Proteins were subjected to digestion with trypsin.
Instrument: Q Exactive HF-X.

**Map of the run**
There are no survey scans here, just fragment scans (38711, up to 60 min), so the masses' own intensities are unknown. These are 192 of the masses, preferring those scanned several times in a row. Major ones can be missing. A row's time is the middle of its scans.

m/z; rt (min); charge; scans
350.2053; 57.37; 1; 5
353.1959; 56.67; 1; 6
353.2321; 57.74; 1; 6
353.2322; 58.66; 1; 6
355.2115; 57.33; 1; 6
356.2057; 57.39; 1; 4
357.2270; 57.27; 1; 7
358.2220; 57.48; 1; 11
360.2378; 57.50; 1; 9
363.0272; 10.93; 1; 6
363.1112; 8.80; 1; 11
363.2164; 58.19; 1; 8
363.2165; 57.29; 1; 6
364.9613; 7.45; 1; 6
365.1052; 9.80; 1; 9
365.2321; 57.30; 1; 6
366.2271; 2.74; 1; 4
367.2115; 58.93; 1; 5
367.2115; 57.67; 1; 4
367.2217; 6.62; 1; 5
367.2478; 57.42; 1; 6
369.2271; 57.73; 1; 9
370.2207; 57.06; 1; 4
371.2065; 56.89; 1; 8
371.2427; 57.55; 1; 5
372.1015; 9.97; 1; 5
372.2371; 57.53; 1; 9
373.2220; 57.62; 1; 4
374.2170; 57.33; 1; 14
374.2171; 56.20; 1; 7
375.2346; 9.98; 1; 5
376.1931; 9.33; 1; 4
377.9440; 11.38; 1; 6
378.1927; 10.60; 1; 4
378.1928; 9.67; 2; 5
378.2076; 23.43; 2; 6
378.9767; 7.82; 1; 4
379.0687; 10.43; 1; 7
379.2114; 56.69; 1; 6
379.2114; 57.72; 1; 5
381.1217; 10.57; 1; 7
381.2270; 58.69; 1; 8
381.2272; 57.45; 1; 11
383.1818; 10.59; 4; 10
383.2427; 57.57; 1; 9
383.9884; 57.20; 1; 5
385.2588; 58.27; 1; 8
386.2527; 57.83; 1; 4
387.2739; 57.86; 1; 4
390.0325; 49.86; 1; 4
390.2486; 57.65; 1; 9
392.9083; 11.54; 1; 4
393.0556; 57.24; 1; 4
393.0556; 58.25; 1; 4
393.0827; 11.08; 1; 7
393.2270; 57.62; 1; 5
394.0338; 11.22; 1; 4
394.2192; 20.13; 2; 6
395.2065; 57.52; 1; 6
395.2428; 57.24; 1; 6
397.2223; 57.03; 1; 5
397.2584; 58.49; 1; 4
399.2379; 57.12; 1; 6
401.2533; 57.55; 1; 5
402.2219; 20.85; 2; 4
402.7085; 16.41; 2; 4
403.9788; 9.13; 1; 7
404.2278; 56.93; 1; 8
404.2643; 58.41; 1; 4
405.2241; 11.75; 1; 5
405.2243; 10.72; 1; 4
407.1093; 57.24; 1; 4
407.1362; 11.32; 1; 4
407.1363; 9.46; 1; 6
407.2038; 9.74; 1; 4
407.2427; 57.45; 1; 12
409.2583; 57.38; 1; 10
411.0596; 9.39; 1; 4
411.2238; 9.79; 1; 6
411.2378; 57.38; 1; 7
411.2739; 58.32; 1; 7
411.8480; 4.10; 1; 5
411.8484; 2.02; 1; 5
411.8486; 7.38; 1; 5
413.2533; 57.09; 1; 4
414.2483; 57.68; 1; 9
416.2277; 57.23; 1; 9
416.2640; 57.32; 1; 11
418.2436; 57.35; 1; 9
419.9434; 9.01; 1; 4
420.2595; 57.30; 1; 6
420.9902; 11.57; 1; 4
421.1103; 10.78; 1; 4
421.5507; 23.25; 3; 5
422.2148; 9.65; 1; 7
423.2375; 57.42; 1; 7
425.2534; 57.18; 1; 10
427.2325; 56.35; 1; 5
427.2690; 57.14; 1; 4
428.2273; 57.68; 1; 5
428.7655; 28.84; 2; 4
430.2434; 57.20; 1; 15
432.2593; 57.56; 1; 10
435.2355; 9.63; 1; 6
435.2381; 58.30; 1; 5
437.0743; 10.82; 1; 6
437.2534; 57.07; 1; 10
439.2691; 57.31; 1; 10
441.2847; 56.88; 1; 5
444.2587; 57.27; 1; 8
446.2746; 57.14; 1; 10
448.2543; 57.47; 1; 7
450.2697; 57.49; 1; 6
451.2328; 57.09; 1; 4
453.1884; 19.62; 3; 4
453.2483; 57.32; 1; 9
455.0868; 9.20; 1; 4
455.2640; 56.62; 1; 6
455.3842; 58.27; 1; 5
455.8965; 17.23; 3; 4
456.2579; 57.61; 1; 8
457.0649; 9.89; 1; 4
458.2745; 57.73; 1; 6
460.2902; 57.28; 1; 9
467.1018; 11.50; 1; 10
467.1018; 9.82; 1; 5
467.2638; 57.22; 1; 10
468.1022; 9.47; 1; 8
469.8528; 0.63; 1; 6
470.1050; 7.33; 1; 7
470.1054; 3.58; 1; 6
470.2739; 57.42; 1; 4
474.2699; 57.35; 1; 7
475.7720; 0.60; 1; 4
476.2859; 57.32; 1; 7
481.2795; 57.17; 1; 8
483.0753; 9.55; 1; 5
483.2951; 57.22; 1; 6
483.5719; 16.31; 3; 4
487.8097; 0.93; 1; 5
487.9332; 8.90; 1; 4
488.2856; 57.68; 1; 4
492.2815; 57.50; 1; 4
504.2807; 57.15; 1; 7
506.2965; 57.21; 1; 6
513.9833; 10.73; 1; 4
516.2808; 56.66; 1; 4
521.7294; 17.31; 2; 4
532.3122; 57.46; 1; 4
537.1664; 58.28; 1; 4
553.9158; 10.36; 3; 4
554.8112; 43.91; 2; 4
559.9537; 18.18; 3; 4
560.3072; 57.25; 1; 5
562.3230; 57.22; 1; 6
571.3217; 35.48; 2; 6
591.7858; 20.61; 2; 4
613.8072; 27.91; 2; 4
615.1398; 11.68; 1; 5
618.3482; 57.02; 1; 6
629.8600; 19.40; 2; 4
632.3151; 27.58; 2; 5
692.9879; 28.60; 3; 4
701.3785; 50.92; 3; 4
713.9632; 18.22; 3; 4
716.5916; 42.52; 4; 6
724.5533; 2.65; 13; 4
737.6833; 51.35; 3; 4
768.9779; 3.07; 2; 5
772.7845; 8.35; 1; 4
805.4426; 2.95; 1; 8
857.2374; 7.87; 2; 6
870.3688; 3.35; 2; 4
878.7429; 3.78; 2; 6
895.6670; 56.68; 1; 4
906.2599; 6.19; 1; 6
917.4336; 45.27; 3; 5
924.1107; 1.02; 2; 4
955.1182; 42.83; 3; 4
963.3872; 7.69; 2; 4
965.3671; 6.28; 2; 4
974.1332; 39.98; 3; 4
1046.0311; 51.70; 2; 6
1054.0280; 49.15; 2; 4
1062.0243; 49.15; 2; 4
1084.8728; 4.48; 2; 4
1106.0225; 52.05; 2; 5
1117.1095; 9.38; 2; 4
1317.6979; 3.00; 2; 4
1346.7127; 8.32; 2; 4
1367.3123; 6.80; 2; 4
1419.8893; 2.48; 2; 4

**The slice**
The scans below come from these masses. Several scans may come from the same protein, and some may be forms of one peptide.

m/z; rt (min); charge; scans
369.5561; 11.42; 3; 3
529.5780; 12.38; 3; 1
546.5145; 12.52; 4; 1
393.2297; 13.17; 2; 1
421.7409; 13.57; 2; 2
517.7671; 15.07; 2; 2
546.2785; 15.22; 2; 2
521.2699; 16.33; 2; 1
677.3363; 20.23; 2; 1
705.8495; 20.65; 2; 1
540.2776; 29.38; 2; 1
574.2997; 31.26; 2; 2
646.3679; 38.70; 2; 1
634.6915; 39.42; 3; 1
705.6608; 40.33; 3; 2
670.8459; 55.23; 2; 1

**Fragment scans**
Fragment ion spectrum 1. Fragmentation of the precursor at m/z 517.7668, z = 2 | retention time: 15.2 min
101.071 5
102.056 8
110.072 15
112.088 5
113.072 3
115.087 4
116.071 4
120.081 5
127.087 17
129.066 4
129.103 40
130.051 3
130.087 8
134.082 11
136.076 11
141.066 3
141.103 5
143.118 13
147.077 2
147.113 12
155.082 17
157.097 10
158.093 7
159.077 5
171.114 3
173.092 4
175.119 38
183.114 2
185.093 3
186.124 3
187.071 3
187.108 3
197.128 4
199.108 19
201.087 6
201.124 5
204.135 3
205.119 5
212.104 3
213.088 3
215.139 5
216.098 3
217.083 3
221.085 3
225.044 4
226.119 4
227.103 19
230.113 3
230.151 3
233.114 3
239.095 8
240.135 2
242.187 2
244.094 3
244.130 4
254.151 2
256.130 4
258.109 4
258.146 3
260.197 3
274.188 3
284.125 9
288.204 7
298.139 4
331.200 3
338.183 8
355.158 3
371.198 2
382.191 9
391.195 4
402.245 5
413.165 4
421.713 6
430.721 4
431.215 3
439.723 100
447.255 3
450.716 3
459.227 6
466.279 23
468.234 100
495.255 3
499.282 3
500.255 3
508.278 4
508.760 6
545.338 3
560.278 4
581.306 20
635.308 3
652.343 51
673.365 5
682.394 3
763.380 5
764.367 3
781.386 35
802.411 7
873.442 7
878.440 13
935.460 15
Fragment matches:
102.056 → imm. E
112.088 → imm. R-NH3
127.087 → int(GP-CO)
129.103 → a2
136.076 → imm. Y
155.082 → int(GP)
157.097 → b2
158.093 → y1-NH3
159.077 → int(AD-CO)
173.092 → int(EA-CO)
175.119 → y1
187.071 → int(AD)
199.108 → int(PE-CO)
201.087 → int(EA)
227.103 → int(PE)
244.130 → int(DK)
254.151 → b3
284.125 → int(GPE)
298.139 → int(PEA)
338.183 → y2
382.191 → y6-H2O(2+)
391.195 → y6(2+)
413.165 → int(PEAD)
430.721 → y7-H2O(2+)
439.723 → y7(2+)
459.227 → y8-H2O(2+)
466.279 → y3
468.234 → y8(2+)
508.760 → p-H2O(2+)
581.306 → y4
652.343 → y5
763.380 → y6-H2O
781.386 → y6
878.440 → y7
935.460 → y8
Possible peptides: {"VGPEADKYR": "very strong"}

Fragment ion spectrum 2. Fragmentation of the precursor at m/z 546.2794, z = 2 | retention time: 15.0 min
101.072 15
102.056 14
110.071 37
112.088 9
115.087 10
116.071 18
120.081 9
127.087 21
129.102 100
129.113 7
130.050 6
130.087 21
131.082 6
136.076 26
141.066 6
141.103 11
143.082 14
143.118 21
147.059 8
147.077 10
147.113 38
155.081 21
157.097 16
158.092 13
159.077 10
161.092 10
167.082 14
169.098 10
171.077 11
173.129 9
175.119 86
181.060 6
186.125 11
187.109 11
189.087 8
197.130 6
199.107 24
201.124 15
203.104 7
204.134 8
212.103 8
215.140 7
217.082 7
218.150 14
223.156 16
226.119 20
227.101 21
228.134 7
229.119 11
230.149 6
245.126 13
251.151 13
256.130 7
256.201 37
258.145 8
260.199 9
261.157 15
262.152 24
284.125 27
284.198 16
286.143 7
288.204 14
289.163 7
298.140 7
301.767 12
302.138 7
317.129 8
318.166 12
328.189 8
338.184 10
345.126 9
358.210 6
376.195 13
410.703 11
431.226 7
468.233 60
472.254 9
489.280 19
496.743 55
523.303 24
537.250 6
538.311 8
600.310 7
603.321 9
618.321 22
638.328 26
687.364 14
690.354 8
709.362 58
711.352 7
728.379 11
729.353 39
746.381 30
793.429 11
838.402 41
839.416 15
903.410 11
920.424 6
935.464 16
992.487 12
Compared with scan 1, the neutral mass is about 57.03 Da heavier. Recurring here: scan 1's b2, y1 and y2. Shifted by that mass: scan 1's y3 to 523.303, y4 to 638.328, y5 to 709.362, y6 to 838.402, y7 to 935.464.
Fragment matches:
102.056 → imm. E
112.088 → imm. R-NH3
129.102 → a2
129.113 → imm. R
136.076 → imm. Y
157.097 → b2
158.092 → y1-NH3
175.119 → y1
284.125 → int(GPE)
298.140 → int(PEA)
338.184 → y2
410.703 → y6-H2O(2+)
468.233 → y7(2+)
496.743 → y8(2+)
523.303 → y3
638.328 → y4
709.362 → y5
838.402 → y6
935.464 → y7
992.487 → y8
Possible peptides: {"VGPEADK[+57.0215]YR": "moderate"}

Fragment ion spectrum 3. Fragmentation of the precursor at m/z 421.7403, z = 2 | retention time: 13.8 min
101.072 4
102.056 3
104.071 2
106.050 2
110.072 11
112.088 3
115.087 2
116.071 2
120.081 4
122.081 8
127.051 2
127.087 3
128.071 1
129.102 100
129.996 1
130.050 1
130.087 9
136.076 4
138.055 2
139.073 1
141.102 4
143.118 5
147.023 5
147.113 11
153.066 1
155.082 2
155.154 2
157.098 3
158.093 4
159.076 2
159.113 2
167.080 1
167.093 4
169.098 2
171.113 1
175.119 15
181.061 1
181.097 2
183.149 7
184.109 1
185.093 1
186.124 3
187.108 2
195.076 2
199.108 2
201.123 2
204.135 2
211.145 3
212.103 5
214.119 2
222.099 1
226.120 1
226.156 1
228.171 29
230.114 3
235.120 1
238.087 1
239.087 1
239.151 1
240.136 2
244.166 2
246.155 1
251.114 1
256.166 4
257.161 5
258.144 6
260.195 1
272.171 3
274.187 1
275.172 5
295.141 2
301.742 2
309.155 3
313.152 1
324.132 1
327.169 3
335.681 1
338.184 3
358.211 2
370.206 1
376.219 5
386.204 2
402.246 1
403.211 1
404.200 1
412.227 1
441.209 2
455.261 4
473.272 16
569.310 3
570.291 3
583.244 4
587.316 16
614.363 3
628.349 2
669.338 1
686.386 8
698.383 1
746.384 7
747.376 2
Fragment matches:
101.072 → imm. Q
129.102 → a1
130.087 → y1-NH3
147.113 → y1
157.098 → b1
171.113 → int(PT-CO)
181.097 → int(PT-H2O)
184.109 → int(NP-CO)
186.124 → int(VN-CO)
199.108 → int(PT)
212.103 → int(NP)
214.119 → int(VN)
228.171 → a2
230.114 → int(TQ)
256.166 → b2
257.161 → y2-H2O
258.144 → y2-NH3
275.172 → y2
295.141 → int(NPT-H2O)
309.155 → int(PTQ-H2O)
313.152 → int(NPT)
327.169 → int(PTQ)
358.211 → y3-H2O
370.206 → b3
376.219 → y3
441.209 → int(NPTQ)
455.261 → y4-H2O
473.272 → y4
569.310 → y5-H2O
570.291 → y5-NH3
587.316 → y5
686.386 → y6
Possible peptides: {"[+57.0215]-VVNPTQK": "strong"}

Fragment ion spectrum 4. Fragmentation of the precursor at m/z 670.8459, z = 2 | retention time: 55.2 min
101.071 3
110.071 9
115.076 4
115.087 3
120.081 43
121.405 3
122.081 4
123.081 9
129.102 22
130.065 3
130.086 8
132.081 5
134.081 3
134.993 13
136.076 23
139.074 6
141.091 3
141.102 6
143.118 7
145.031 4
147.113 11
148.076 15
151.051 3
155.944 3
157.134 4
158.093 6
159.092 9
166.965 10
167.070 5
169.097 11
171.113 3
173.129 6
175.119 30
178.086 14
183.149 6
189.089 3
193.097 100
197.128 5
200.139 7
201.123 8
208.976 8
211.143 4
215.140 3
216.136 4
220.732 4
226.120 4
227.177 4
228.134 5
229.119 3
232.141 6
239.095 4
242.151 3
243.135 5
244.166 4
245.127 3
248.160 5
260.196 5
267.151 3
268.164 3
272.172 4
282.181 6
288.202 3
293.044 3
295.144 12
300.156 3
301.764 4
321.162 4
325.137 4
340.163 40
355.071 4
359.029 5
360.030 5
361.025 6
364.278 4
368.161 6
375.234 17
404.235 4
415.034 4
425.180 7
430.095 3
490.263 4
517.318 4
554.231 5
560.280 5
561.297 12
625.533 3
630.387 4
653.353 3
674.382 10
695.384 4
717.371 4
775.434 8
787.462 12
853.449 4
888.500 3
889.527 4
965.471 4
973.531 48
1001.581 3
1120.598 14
Fragment matches:
120.081 → imm. F
136.076 → imm. Y
158.093 → y1-NH3
173.129 → int(LS-CO)
175.119 → y1
193.097 → a1
201.123 → int(LS)
215.140 → int(EL-CO)
227.177 → int(LL)
229.119 → int(DL)
243.135 → int(EL)
245.127 → y2-NH3
300.156 → int(GEL)
340.163 → a2
368.161 → b2
375.234 → y3
425.180 → b3
490.263 → y4
561.297 → y5
674.382 → y6
787.462 → y7
973.531 → y9
1120.598 → y10
Possible peptides: {"[+57.0215]-YFGELLADLSR": "strong"}

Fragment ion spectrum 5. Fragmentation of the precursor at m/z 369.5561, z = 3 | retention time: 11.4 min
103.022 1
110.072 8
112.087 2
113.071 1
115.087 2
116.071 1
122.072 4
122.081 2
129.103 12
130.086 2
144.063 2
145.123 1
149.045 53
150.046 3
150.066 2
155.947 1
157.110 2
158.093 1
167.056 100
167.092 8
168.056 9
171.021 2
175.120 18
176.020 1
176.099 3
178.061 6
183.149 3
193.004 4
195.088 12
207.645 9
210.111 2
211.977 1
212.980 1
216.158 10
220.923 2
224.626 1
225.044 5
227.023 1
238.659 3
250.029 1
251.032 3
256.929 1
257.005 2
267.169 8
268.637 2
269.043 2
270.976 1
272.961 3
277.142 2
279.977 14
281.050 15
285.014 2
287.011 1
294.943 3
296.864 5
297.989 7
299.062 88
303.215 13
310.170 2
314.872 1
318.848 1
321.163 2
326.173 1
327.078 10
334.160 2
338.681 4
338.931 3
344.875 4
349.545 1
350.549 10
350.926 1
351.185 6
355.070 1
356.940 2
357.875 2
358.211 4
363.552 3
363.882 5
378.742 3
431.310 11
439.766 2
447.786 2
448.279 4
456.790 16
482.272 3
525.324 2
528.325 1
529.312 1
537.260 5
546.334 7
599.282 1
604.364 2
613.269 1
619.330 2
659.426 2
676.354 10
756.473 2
Fragment matches:
110.072 → imm. H
112.087 → imm. R-NH3
157.110 → y1-H2O
158.093 → y1-NH3
167.092 → a2
175.120 → y1
176.099 → b3(2+)
195.088 → b2
207.645 → y3-NH3(2+)
216.158 → y3(2+)
224.626 → b4(2+)
303.215 → y2
326.173 → int(PLD)
334.160 → b3-NH3
338.681 → b6(2+)
350.549 → y8(3+)
351.185 → b3
363.552 → p-H2O(3+)
363.882 → p-NH3(3+)
378.742 → y6(2+)
431.310 → y3
447.786 → y7-H2O(2+)
448.279 → y7-NH3(2+)
456.790 → y7(2+)
482.272 → int(RPLD)
525.324 → y8(2+)
528.325 → y4-H2O
529.312 → y4-NH3
546.334 → y4
659.426 → y5
676.354 → b6
756.473 → y6
Possible peptides: {"GHRPLDKKR": "very strong"}

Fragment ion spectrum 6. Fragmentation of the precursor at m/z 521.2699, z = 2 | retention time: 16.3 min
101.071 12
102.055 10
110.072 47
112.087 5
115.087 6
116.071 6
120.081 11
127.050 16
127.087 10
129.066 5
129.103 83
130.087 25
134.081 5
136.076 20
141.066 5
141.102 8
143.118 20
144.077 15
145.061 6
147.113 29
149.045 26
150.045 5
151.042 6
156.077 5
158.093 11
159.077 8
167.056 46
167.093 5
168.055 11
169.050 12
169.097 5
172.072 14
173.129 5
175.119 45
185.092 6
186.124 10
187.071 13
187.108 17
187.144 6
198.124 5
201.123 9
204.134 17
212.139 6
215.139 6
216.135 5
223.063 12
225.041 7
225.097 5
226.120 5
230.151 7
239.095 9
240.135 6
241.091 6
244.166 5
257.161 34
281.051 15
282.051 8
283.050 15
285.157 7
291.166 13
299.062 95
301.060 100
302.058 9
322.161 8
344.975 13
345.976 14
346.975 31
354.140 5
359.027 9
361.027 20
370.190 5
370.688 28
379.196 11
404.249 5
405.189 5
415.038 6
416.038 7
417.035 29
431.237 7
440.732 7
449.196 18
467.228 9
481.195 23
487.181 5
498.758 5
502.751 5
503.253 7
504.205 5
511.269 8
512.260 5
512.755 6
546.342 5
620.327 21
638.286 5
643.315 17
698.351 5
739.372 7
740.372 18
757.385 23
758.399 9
Fragment matches:
102.055 → imm. E
110.072 → imm. H
129.103 → y1-H2O
130.087 → y1-NH3
144.077 → a1
147.113 → y1
172.072 → b1
186.124 → y2-H2O
187.108 → y2-NH3
204.134 → y2
257.161 → a2
285.157 → b2
291.166 → y3
354.140 → int(HSE)
370.190 → y7-H2O(2+)
379.196 → y7(2+)
404.249 → y4
405.189 → b3-NH3
467.228 → int(LHSE)
512.260 → p-H2O(2+)
512.755 → p-NH3(2+)
620.327 → y6
638.286 → b5
739.372 → y7-H2O
757.385 → y7
Possible peptides: {"[+57.0215]-NLHSEISGK": "strong"}

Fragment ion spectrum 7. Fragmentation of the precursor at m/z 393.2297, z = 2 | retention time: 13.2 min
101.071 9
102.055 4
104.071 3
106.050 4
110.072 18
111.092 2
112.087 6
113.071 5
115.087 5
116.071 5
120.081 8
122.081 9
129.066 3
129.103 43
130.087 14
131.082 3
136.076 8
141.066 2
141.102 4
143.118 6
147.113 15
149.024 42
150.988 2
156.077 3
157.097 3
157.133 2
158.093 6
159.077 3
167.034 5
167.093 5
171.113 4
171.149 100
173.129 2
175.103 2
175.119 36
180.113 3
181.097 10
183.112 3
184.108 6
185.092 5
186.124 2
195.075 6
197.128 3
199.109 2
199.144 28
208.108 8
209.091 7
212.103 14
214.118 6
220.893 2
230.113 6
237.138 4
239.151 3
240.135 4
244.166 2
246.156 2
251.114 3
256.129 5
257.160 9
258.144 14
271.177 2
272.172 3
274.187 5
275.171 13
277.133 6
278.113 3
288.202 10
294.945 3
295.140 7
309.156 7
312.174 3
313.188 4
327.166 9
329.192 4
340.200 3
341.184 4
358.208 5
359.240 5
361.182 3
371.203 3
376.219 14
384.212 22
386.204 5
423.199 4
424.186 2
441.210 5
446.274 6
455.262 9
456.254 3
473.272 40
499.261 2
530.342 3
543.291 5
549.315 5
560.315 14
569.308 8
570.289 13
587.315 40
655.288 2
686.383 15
Relative to scan 3, this peptide measures about 57.02 Da lighter. Recurring here: scan 3's y1, y2, y3, y4, y5 and y6. Moved by the same mass: scan 3's b2 to 199.144, b3 to 313.188.
Fragment matches:
101.071 → imm. Q
129.103 → y1-H2O
130.087 → y1-NH3
147.113 → y1
171.149 → a2
199.144 → b2
237.138 → y4(2+)
257.160 → y2-H2O
258.144 → y2-NH3
275.171 → y2
309.156 → int(PTQ-H2O)
313.188 → b3
327.166 → int(PTQ)
358.208 → y3-H2O
376.219 → y3
441.210 → int(NPTQ)
455.262 → y4-H2O
473.272 → y4
569.308 → y5-H2O
570.289 → y5-NH3
587.315 → y5
686.383 → y6
Possible peptides: {"VVNPTQK": "very strong"}

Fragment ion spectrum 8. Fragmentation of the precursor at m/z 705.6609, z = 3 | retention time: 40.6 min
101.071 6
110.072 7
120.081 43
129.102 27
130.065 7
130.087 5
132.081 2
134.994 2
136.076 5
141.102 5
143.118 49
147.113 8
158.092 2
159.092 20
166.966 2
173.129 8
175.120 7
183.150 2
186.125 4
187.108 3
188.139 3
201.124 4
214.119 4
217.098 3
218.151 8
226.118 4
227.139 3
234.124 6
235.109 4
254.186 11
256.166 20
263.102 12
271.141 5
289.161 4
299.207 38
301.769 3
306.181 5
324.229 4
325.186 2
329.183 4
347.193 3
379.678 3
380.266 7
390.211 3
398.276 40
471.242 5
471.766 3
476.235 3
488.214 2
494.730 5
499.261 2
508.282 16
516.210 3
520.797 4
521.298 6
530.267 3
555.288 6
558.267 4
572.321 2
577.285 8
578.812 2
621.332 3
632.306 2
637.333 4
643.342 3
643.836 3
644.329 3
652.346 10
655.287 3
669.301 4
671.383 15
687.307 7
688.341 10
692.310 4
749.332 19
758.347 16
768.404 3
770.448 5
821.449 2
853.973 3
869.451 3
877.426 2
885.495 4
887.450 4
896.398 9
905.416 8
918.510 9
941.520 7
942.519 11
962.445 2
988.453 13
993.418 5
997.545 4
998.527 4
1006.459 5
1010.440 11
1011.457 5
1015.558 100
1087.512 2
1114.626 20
Fragment matches:
110.072 → imm. H
120.081 → imm. F
129.102 → y1-H2O
130.087 → y1-NH3
136.076 → imm. Y
143.118 → a1
147.113 → y1
201.124 → y2-NH3
218.151 → y2
306.181 → a2
329.183 → y3-H2O
347.193 → y3
379.678 → b6(2+)
476.235 → y4
494.730 → b8-H2O(2+)
558.267 → b4
577.285 → y5
669.301 → b5-H2O
687.307 → b5
692.310 → y6
749.332 → y7
758.347 → b6
877.426 → a7
896.398 → y8
905.416 → b7
988.453 → b8-H2O
993.418 → y9-NH3
1006.459 → b8
1010.440 → y9
1087.512 → b9-H2O
Possible peptides: {"[+57.0215]-LYHSEAFTVNFGDTEEAK": "weak", "LYH[+57.0215]SEAFTVNFGDTEEAK": "very weak"}

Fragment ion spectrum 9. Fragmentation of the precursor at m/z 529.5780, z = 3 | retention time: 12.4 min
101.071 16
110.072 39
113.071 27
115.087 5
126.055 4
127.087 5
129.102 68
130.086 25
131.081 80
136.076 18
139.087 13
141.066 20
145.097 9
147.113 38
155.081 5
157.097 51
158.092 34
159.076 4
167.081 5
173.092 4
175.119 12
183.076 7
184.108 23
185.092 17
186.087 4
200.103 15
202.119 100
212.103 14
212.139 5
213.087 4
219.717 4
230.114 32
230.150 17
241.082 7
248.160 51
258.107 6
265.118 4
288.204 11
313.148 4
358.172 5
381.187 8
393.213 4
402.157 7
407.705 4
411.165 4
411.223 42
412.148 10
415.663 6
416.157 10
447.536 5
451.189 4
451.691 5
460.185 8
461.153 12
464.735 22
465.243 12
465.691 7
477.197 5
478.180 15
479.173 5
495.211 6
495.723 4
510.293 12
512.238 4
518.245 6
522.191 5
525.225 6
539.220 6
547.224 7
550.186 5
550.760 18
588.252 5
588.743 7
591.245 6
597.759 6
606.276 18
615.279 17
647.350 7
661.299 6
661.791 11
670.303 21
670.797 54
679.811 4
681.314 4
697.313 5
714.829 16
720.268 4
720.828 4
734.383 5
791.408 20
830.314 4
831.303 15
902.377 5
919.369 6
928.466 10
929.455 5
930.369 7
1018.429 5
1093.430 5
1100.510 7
Fragment matches:
101.071 → imm. Q
110.072 → imm. H
129.102 → y1-H2O
130.086 → y1-NH3
131.081 → a1
136.076 → imm. Y
147.113 → y1
159.076 → b1
200.103 → int(AQ)
202.119 → a2
212.103 → b2-H2O
230.114 → b2
230.150 → y2-H2O
248.160 → y2
258.107 → int(QE)
265.118 → int(YT)
358.172 → b3
381.187 → int(GSHV)
393.213 → y3-H2O
411.223 → y3
464.735 → y8(2+)
510.293 → y4
539.220 → b10(2+)
550.760 → y10(2+)
606.276 → y11-H2O(2+)
615.279 → y11(2+)
647.350 → y5
670.303 → y12-H2O(2+)
670.797 → y12-NH3(2+)
714.829 → y13(2+)
734.383 → y6
791.408 → y7
928.466 → y8
1100.510 → y10
Possible peptides: {"[+57.0215]-TAQEGDHGSHVYTK": "strong"}

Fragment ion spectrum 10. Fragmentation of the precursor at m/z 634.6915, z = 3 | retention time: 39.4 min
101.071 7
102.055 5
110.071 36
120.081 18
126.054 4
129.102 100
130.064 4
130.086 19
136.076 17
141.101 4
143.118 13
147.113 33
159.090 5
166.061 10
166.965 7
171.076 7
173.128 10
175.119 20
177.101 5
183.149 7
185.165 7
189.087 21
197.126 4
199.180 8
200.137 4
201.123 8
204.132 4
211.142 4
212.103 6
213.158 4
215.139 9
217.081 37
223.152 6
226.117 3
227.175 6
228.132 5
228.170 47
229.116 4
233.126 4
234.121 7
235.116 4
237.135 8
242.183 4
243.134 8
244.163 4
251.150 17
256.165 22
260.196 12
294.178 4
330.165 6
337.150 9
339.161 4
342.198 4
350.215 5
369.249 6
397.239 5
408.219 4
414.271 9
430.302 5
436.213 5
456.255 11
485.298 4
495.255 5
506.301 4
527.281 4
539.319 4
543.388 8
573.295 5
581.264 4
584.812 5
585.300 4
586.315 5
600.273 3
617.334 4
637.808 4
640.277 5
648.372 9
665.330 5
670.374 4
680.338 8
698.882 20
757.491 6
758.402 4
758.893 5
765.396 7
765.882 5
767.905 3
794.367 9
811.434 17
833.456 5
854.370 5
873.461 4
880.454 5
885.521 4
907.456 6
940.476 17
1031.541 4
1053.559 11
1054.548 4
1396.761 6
Fragment matches:
101.071 → imm. Q
110.071 → imm. H
129.102 → a1
130.086 → y1-NH3
136.076 → imm. Y
147.113 → y1
185.165 → int(VL-CO)
199.180 → int(LI-CO)
200.137 → int(QV-CO)
201.123 → int(DI-CO)
212.103 → int(PN)
213.158 → int(VL)
227.175 → int(LI)
228.132 → int(QV)
228.170 → a2
229.116 → int(DI)
251.150 → int(LH)
256.165 → b2
260.196 → y2
369.249 → b3
430.302 → y4
543.388 → y5
573.295 → b9(2+)
680.338 → b11(2+)
698.882 → y12(2+)
758.402 → y13-H2O(2+)
758.893 → y13-NH3(2+)
765.396 → b13(2+)
1396.761 → y12
Possible peptides: {"[+57.0215]-VVLHPNYHQVDIGLIK": "moderate"}

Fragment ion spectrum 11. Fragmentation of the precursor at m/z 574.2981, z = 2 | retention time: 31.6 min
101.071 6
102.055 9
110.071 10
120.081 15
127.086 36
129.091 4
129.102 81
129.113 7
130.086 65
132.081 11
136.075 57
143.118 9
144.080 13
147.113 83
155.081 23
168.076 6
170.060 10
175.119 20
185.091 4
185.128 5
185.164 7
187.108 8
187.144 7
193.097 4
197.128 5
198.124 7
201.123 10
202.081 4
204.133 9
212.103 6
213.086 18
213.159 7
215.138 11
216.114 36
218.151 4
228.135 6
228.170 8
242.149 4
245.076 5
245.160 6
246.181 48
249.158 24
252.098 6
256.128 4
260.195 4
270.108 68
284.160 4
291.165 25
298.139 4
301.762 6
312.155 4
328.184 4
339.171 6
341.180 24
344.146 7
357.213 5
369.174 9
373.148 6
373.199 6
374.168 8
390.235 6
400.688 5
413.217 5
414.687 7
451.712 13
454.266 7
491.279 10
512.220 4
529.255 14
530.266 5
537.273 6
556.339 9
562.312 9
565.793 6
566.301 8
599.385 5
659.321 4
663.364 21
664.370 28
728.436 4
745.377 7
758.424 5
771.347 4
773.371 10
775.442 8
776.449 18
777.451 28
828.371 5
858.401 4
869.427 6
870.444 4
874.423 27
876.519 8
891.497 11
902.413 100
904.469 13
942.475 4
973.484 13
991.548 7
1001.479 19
Fragment matches:
102.055 → imm. E
120.081 → imm. F
129.102 → y1-H2O
129.113 → imm. R
130.086 → y1-NH3
147.113 → y1
216.114 → a1
228.170 → y2-H2O
246.181 → y2
357.213 → y3-H2O
373.148 → b2
374.168 → int(PFE)
451.712 → b6(2+)
512.220 → b3-NH3
529.255 → b3
745.377 → a5
758.424 → y6-NH3
773.371 → b5
775.442 → y6
874.423 → a6
902.413 → b6
973.484 → a7
1001.479 → b7
Possible peptides: {"[+57.0215]-WERPFEVK": "very weak", "WE[+57.0215]RPFEVK": "very weak"}

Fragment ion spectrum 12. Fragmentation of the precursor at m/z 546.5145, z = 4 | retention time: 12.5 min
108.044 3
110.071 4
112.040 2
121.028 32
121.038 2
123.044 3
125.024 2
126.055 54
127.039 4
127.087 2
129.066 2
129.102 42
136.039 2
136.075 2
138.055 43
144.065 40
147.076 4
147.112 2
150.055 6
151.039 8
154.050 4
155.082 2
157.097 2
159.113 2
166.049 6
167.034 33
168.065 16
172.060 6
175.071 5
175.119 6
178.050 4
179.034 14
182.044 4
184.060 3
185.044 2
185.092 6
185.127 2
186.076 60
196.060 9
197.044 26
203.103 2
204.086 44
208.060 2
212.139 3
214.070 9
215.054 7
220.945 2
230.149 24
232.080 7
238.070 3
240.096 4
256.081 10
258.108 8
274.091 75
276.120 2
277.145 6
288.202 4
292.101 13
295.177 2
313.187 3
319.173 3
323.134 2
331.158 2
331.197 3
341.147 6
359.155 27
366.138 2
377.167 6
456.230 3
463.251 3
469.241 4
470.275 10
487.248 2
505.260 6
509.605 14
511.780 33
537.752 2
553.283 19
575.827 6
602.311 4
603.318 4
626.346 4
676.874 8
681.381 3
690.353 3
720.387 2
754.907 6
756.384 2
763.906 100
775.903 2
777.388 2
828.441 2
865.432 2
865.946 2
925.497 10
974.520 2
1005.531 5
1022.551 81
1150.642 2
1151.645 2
Fragment matches:
110.071 → imm. H
138.055 → HexNAc fragment oxonium
144.065 → HexNAc fragment oxonium
147.076 → a2
168.065 → HexNAc-2H2O oxonium
175.071 → b2
175.119 → y1
185.092 → int(TT-H2O)
186.076 → HexNAc-H2O oxonium
203.103 → int(TT)
204.086 → HexNAc oxonium
212.139 → int(TK-H2O)
230.149 → int(TK)
258.108 → b3-H2O
274.091 → NeuAc-H2O oxonium
276.120 → b3
277.145 → y5(2+)
292.101 → NeuAc oxonium
313.187 → int(TTK-H2O)
319.173 → y3
331.197 → int(TTK)
359.155 → b4-H2O
366.138 → HexHexNAc oxonium
377.167 → b4
456.230 → y4
463.251 → y8(2+)
470.275 → int(KPPF)
487.248 → b5-H2O
505.260 → b5
509.605 → Y0(3+)
511.780 → y9(2+)
553.283 → y5
575.827 → y10(2+)
602.311 → b6
626.346 → y11(2+)
676.874 → y12(2+)
681.381 → y6
720.387 → y13(2+)
763.906 → Y0(2+)
828.441 → y7
865.432 → Y1(2+)
925.497 → y8
974.520 → b9
1005.531 → y9-NH3
1022.551 → y9
1150.642 → y10
1151.645 → y10 M+1
Possible peptides: {"SSTTKPPFKPHGSR and O-linked sugar of composition HexNAc1Hex1NeuAc1 (+656.228 Da), position not fixed by the fragments": "strong"}

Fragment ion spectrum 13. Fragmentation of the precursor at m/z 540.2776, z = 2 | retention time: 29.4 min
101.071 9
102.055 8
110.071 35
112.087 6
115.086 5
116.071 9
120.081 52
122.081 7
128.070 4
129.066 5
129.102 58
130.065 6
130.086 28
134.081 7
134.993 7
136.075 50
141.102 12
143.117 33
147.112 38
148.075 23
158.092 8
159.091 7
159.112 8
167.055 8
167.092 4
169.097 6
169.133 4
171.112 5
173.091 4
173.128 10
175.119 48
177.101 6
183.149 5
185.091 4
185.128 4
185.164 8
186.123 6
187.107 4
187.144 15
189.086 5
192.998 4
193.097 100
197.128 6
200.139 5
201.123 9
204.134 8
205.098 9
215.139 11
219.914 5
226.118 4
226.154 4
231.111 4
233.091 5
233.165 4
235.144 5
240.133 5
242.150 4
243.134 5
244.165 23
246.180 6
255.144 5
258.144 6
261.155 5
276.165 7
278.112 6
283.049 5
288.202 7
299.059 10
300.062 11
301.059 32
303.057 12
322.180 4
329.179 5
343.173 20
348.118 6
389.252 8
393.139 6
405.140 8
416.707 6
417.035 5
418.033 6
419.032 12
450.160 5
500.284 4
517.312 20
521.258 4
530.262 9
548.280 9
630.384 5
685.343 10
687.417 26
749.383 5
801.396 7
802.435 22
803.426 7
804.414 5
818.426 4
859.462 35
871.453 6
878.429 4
Fragment matches:
101.071 → imm. Q
112.087 → imm. R-NH3
136.075 → imm. Y
158.092 → y1-NH3
175.119 → y1
193.097 → a1
276.165 → y2
278.112 → b2
389.252 → y3
393.139 → b3
450.160 → b4
500.284 → y4-NH3
517.312 → y4
630.384 → y5
687.417 → y6
802.435 → y7
859.462 → y8
Possible peptides: {"[+57.0215]-YGDGIQLTR": "strong"}

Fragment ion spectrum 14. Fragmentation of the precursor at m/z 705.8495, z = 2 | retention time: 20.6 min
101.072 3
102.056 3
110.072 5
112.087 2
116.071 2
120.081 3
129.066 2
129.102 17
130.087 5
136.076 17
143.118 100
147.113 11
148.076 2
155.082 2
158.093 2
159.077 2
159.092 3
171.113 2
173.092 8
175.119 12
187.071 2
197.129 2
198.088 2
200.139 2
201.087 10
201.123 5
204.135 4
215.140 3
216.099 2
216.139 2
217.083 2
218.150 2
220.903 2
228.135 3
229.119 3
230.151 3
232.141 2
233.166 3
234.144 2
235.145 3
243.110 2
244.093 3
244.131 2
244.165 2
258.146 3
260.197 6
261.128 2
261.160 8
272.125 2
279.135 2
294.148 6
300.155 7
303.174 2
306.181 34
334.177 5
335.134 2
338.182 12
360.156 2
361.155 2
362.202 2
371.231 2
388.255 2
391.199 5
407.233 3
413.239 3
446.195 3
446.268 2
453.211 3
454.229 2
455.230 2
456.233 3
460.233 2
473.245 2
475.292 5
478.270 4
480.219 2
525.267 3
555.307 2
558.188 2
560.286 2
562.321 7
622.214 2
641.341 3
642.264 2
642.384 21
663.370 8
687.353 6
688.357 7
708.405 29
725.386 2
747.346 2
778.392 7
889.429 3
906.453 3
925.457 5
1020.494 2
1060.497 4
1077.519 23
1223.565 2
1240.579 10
Fragment matches:
101.072 → imm. Q
129.102 → y1-H2O
130.087 → y1-NH3
136.076 → imm. Y
143.118 → a1
147.113 → y1
171.113 → b1
198.088 → int(SQ-H2O)
216.099 → int(SQ)
217.083 → int(DT)
243.110 → int(NQ)
244.093 → int(QD)
260.197 → y2
306.181 → a2
334.177 → b2
335.134 → int(YGN)
371.231 → y3-NH3
388.255 → y3
391.199 → b3
475.292 → y4
562.321 → y5
663.370 → y6
778.392 → y7
889.429 → y8-NH3
906.453 → y8
1020.494 → y9
1060.497 → y10-NH3
1077.519 → y10
1223.565 → y11-NH3
1240.579 → y11
Possible peptides: {"[+57.0215]-IYGNQDTSSQLK": "strong"}

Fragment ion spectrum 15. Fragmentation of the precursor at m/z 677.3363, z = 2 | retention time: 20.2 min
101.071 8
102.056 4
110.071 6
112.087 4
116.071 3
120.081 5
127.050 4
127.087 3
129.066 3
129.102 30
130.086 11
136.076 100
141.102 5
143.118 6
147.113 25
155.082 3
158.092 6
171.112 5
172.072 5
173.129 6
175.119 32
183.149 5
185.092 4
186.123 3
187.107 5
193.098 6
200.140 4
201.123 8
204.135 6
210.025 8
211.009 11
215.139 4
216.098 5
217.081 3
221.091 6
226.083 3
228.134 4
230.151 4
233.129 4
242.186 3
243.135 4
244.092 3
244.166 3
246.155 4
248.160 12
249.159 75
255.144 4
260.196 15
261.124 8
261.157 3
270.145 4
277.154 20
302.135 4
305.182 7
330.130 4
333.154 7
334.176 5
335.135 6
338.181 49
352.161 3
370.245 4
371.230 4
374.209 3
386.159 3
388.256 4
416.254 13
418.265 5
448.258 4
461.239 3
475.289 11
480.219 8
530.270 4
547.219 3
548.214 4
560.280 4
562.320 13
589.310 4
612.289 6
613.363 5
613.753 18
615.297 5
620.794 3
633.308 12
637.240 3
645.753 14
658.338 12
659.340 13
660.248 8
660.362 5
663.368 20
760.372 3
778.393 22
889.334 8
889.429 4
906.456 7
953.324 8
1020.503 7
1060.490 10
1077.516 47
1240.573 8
Compared with scan 14, the neutral mass is about 57.03 Da lighter. The peaks in common include scan 14's y4, y5, y6, y7, y8, y9, y10 and y11. Shifted by that mass: that scan's b2 to 277.154, b3 to 334.176.
Fragment matches:
101.071 → imm. Q
129.102 → y1-H2O
130.086 → y1-NH3
136.076 → imm. Y
147.113 → y1
172.072 → int(GN)
193.098 → int(YG-CO)
216.098 → int(SQ)
217.081 → int(DT)
221.091 → int(YG)
242.186 → y2-H2O
244.092 → int(QD)
249.159 → a2
260.196 → y2
277.154 → b2
334.176 → b3
335.135 → int(YGN)
370.245 → y3-H2O
371.230 → y3-NH3
388.256 → y3
475.289 → y4
562.320 → y5
620.794 → y11(2+)
663.368 → y6
778.393 → y7
889.429 → y8-NH3
906.456 → y8
1020.503 → y9
1060.490 → y10-NH3
1077.516 → y10
1240.573 → y11
Possible peptides: {"IYGNQDTSSQLK": "very strong"}

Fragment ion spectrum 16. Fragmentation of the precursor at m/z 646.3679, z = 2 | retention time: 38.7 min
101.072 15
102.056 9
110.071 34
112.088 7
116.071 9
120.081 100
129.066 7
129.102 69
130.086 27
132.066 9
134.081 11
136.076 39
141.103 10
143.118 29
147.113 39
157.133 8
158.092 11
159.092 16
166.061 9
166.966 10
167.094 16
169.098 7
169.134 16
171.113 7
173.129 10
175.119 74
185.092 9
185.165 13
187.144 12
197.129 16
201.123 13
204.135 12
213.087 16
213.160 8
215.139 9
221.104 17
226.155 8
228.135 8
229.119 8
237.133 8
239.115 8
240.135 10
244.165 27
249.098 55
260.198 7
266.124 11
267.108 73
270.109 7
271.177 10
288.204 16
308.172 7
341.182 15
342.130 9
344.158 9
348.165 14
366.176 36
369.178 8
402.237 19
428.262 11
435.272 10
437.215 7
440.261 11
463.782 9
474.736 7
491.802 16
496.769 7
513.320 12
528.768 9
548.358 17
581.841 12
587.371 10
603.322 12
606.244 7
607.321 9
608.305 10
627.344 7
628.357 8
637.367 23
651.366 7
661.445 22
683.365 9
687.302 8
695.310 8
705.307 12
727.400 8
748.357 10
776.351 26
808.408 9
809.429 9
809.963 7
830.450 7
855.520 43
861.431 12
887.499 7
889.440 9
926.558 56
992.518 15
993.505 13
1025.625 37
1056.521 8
Fragment matches:
102.056 → a1
110.071 → imm. H
112.088 → imm. R-NH3
120.081 → imm. F
143.118 → int(VA-CO)
158.092 → y1-NH3
171.113 → int(VA)
175.119 → y1
237.133 → int(HV)
239.115 → a2
249.098 → b2-H2O
266.124 → int(AH[+57.0215])
267.108 → b2
271.177 → y2-NH3
288.204 → y2
308.172 → int(H[+57.0215]L)
348.165 → b3-H2O
366.176 → b3
428.262 → y6(2+)
435.272 → y3
437.215 → b4
463.782 → y7(2+)
513.320 → y8(2+)
548.358 → y4
581.841 → y9(2+)
637.367 → p-H2O(2+)
661.445 → y5
855.520 → y6
926.558 → y7
1025.625 → y8
Possible peptides: {"EHVAH[+57.0215]LLFLR": "strong"}

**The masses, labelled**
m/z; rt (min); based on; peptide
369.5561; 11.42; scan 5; GHRPLDKKR
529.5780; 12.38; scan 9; [+57.0215]-TAQEGDHGSHVYTK
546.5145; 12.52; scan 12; SSTTKPPFKPHGSR, carrying O-linked sugar of composition HexNAc1Hex1NeuAc1 (+656.228 Da) at an undetermined site
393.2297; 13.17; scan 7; VVNPTQK
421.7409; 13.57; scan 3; [+57.0215]-VVNPTQK
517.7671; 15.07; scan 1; VGPEADKYR
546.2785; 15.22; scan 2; VGPEADK[+57.0215]YR (uncertain)
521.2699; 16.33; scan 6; [+57.0215]-NLHSEISGK
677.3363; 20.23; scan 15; IYGNQDTSSQLK
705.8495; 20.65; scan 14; [+57.0215]-IYGNQDTSSQLK
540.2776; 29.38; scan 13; [+57.0215]-YGDGIQLTR
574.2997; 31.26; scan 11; [+57.0215]-WERPFEVK (only a guess)
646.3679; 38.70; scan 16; EHVAH[+57.0215]LLFLR
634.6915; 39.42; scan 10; [+57.0215]-VVLHPNYHQVDIGLIK (uncertain)
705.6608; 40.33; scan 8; [+57.0215]-LYHSEAFTVNFGDTEEAK (uncertain)
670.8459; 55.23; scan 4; [+57.0215]-YFGELLADLSR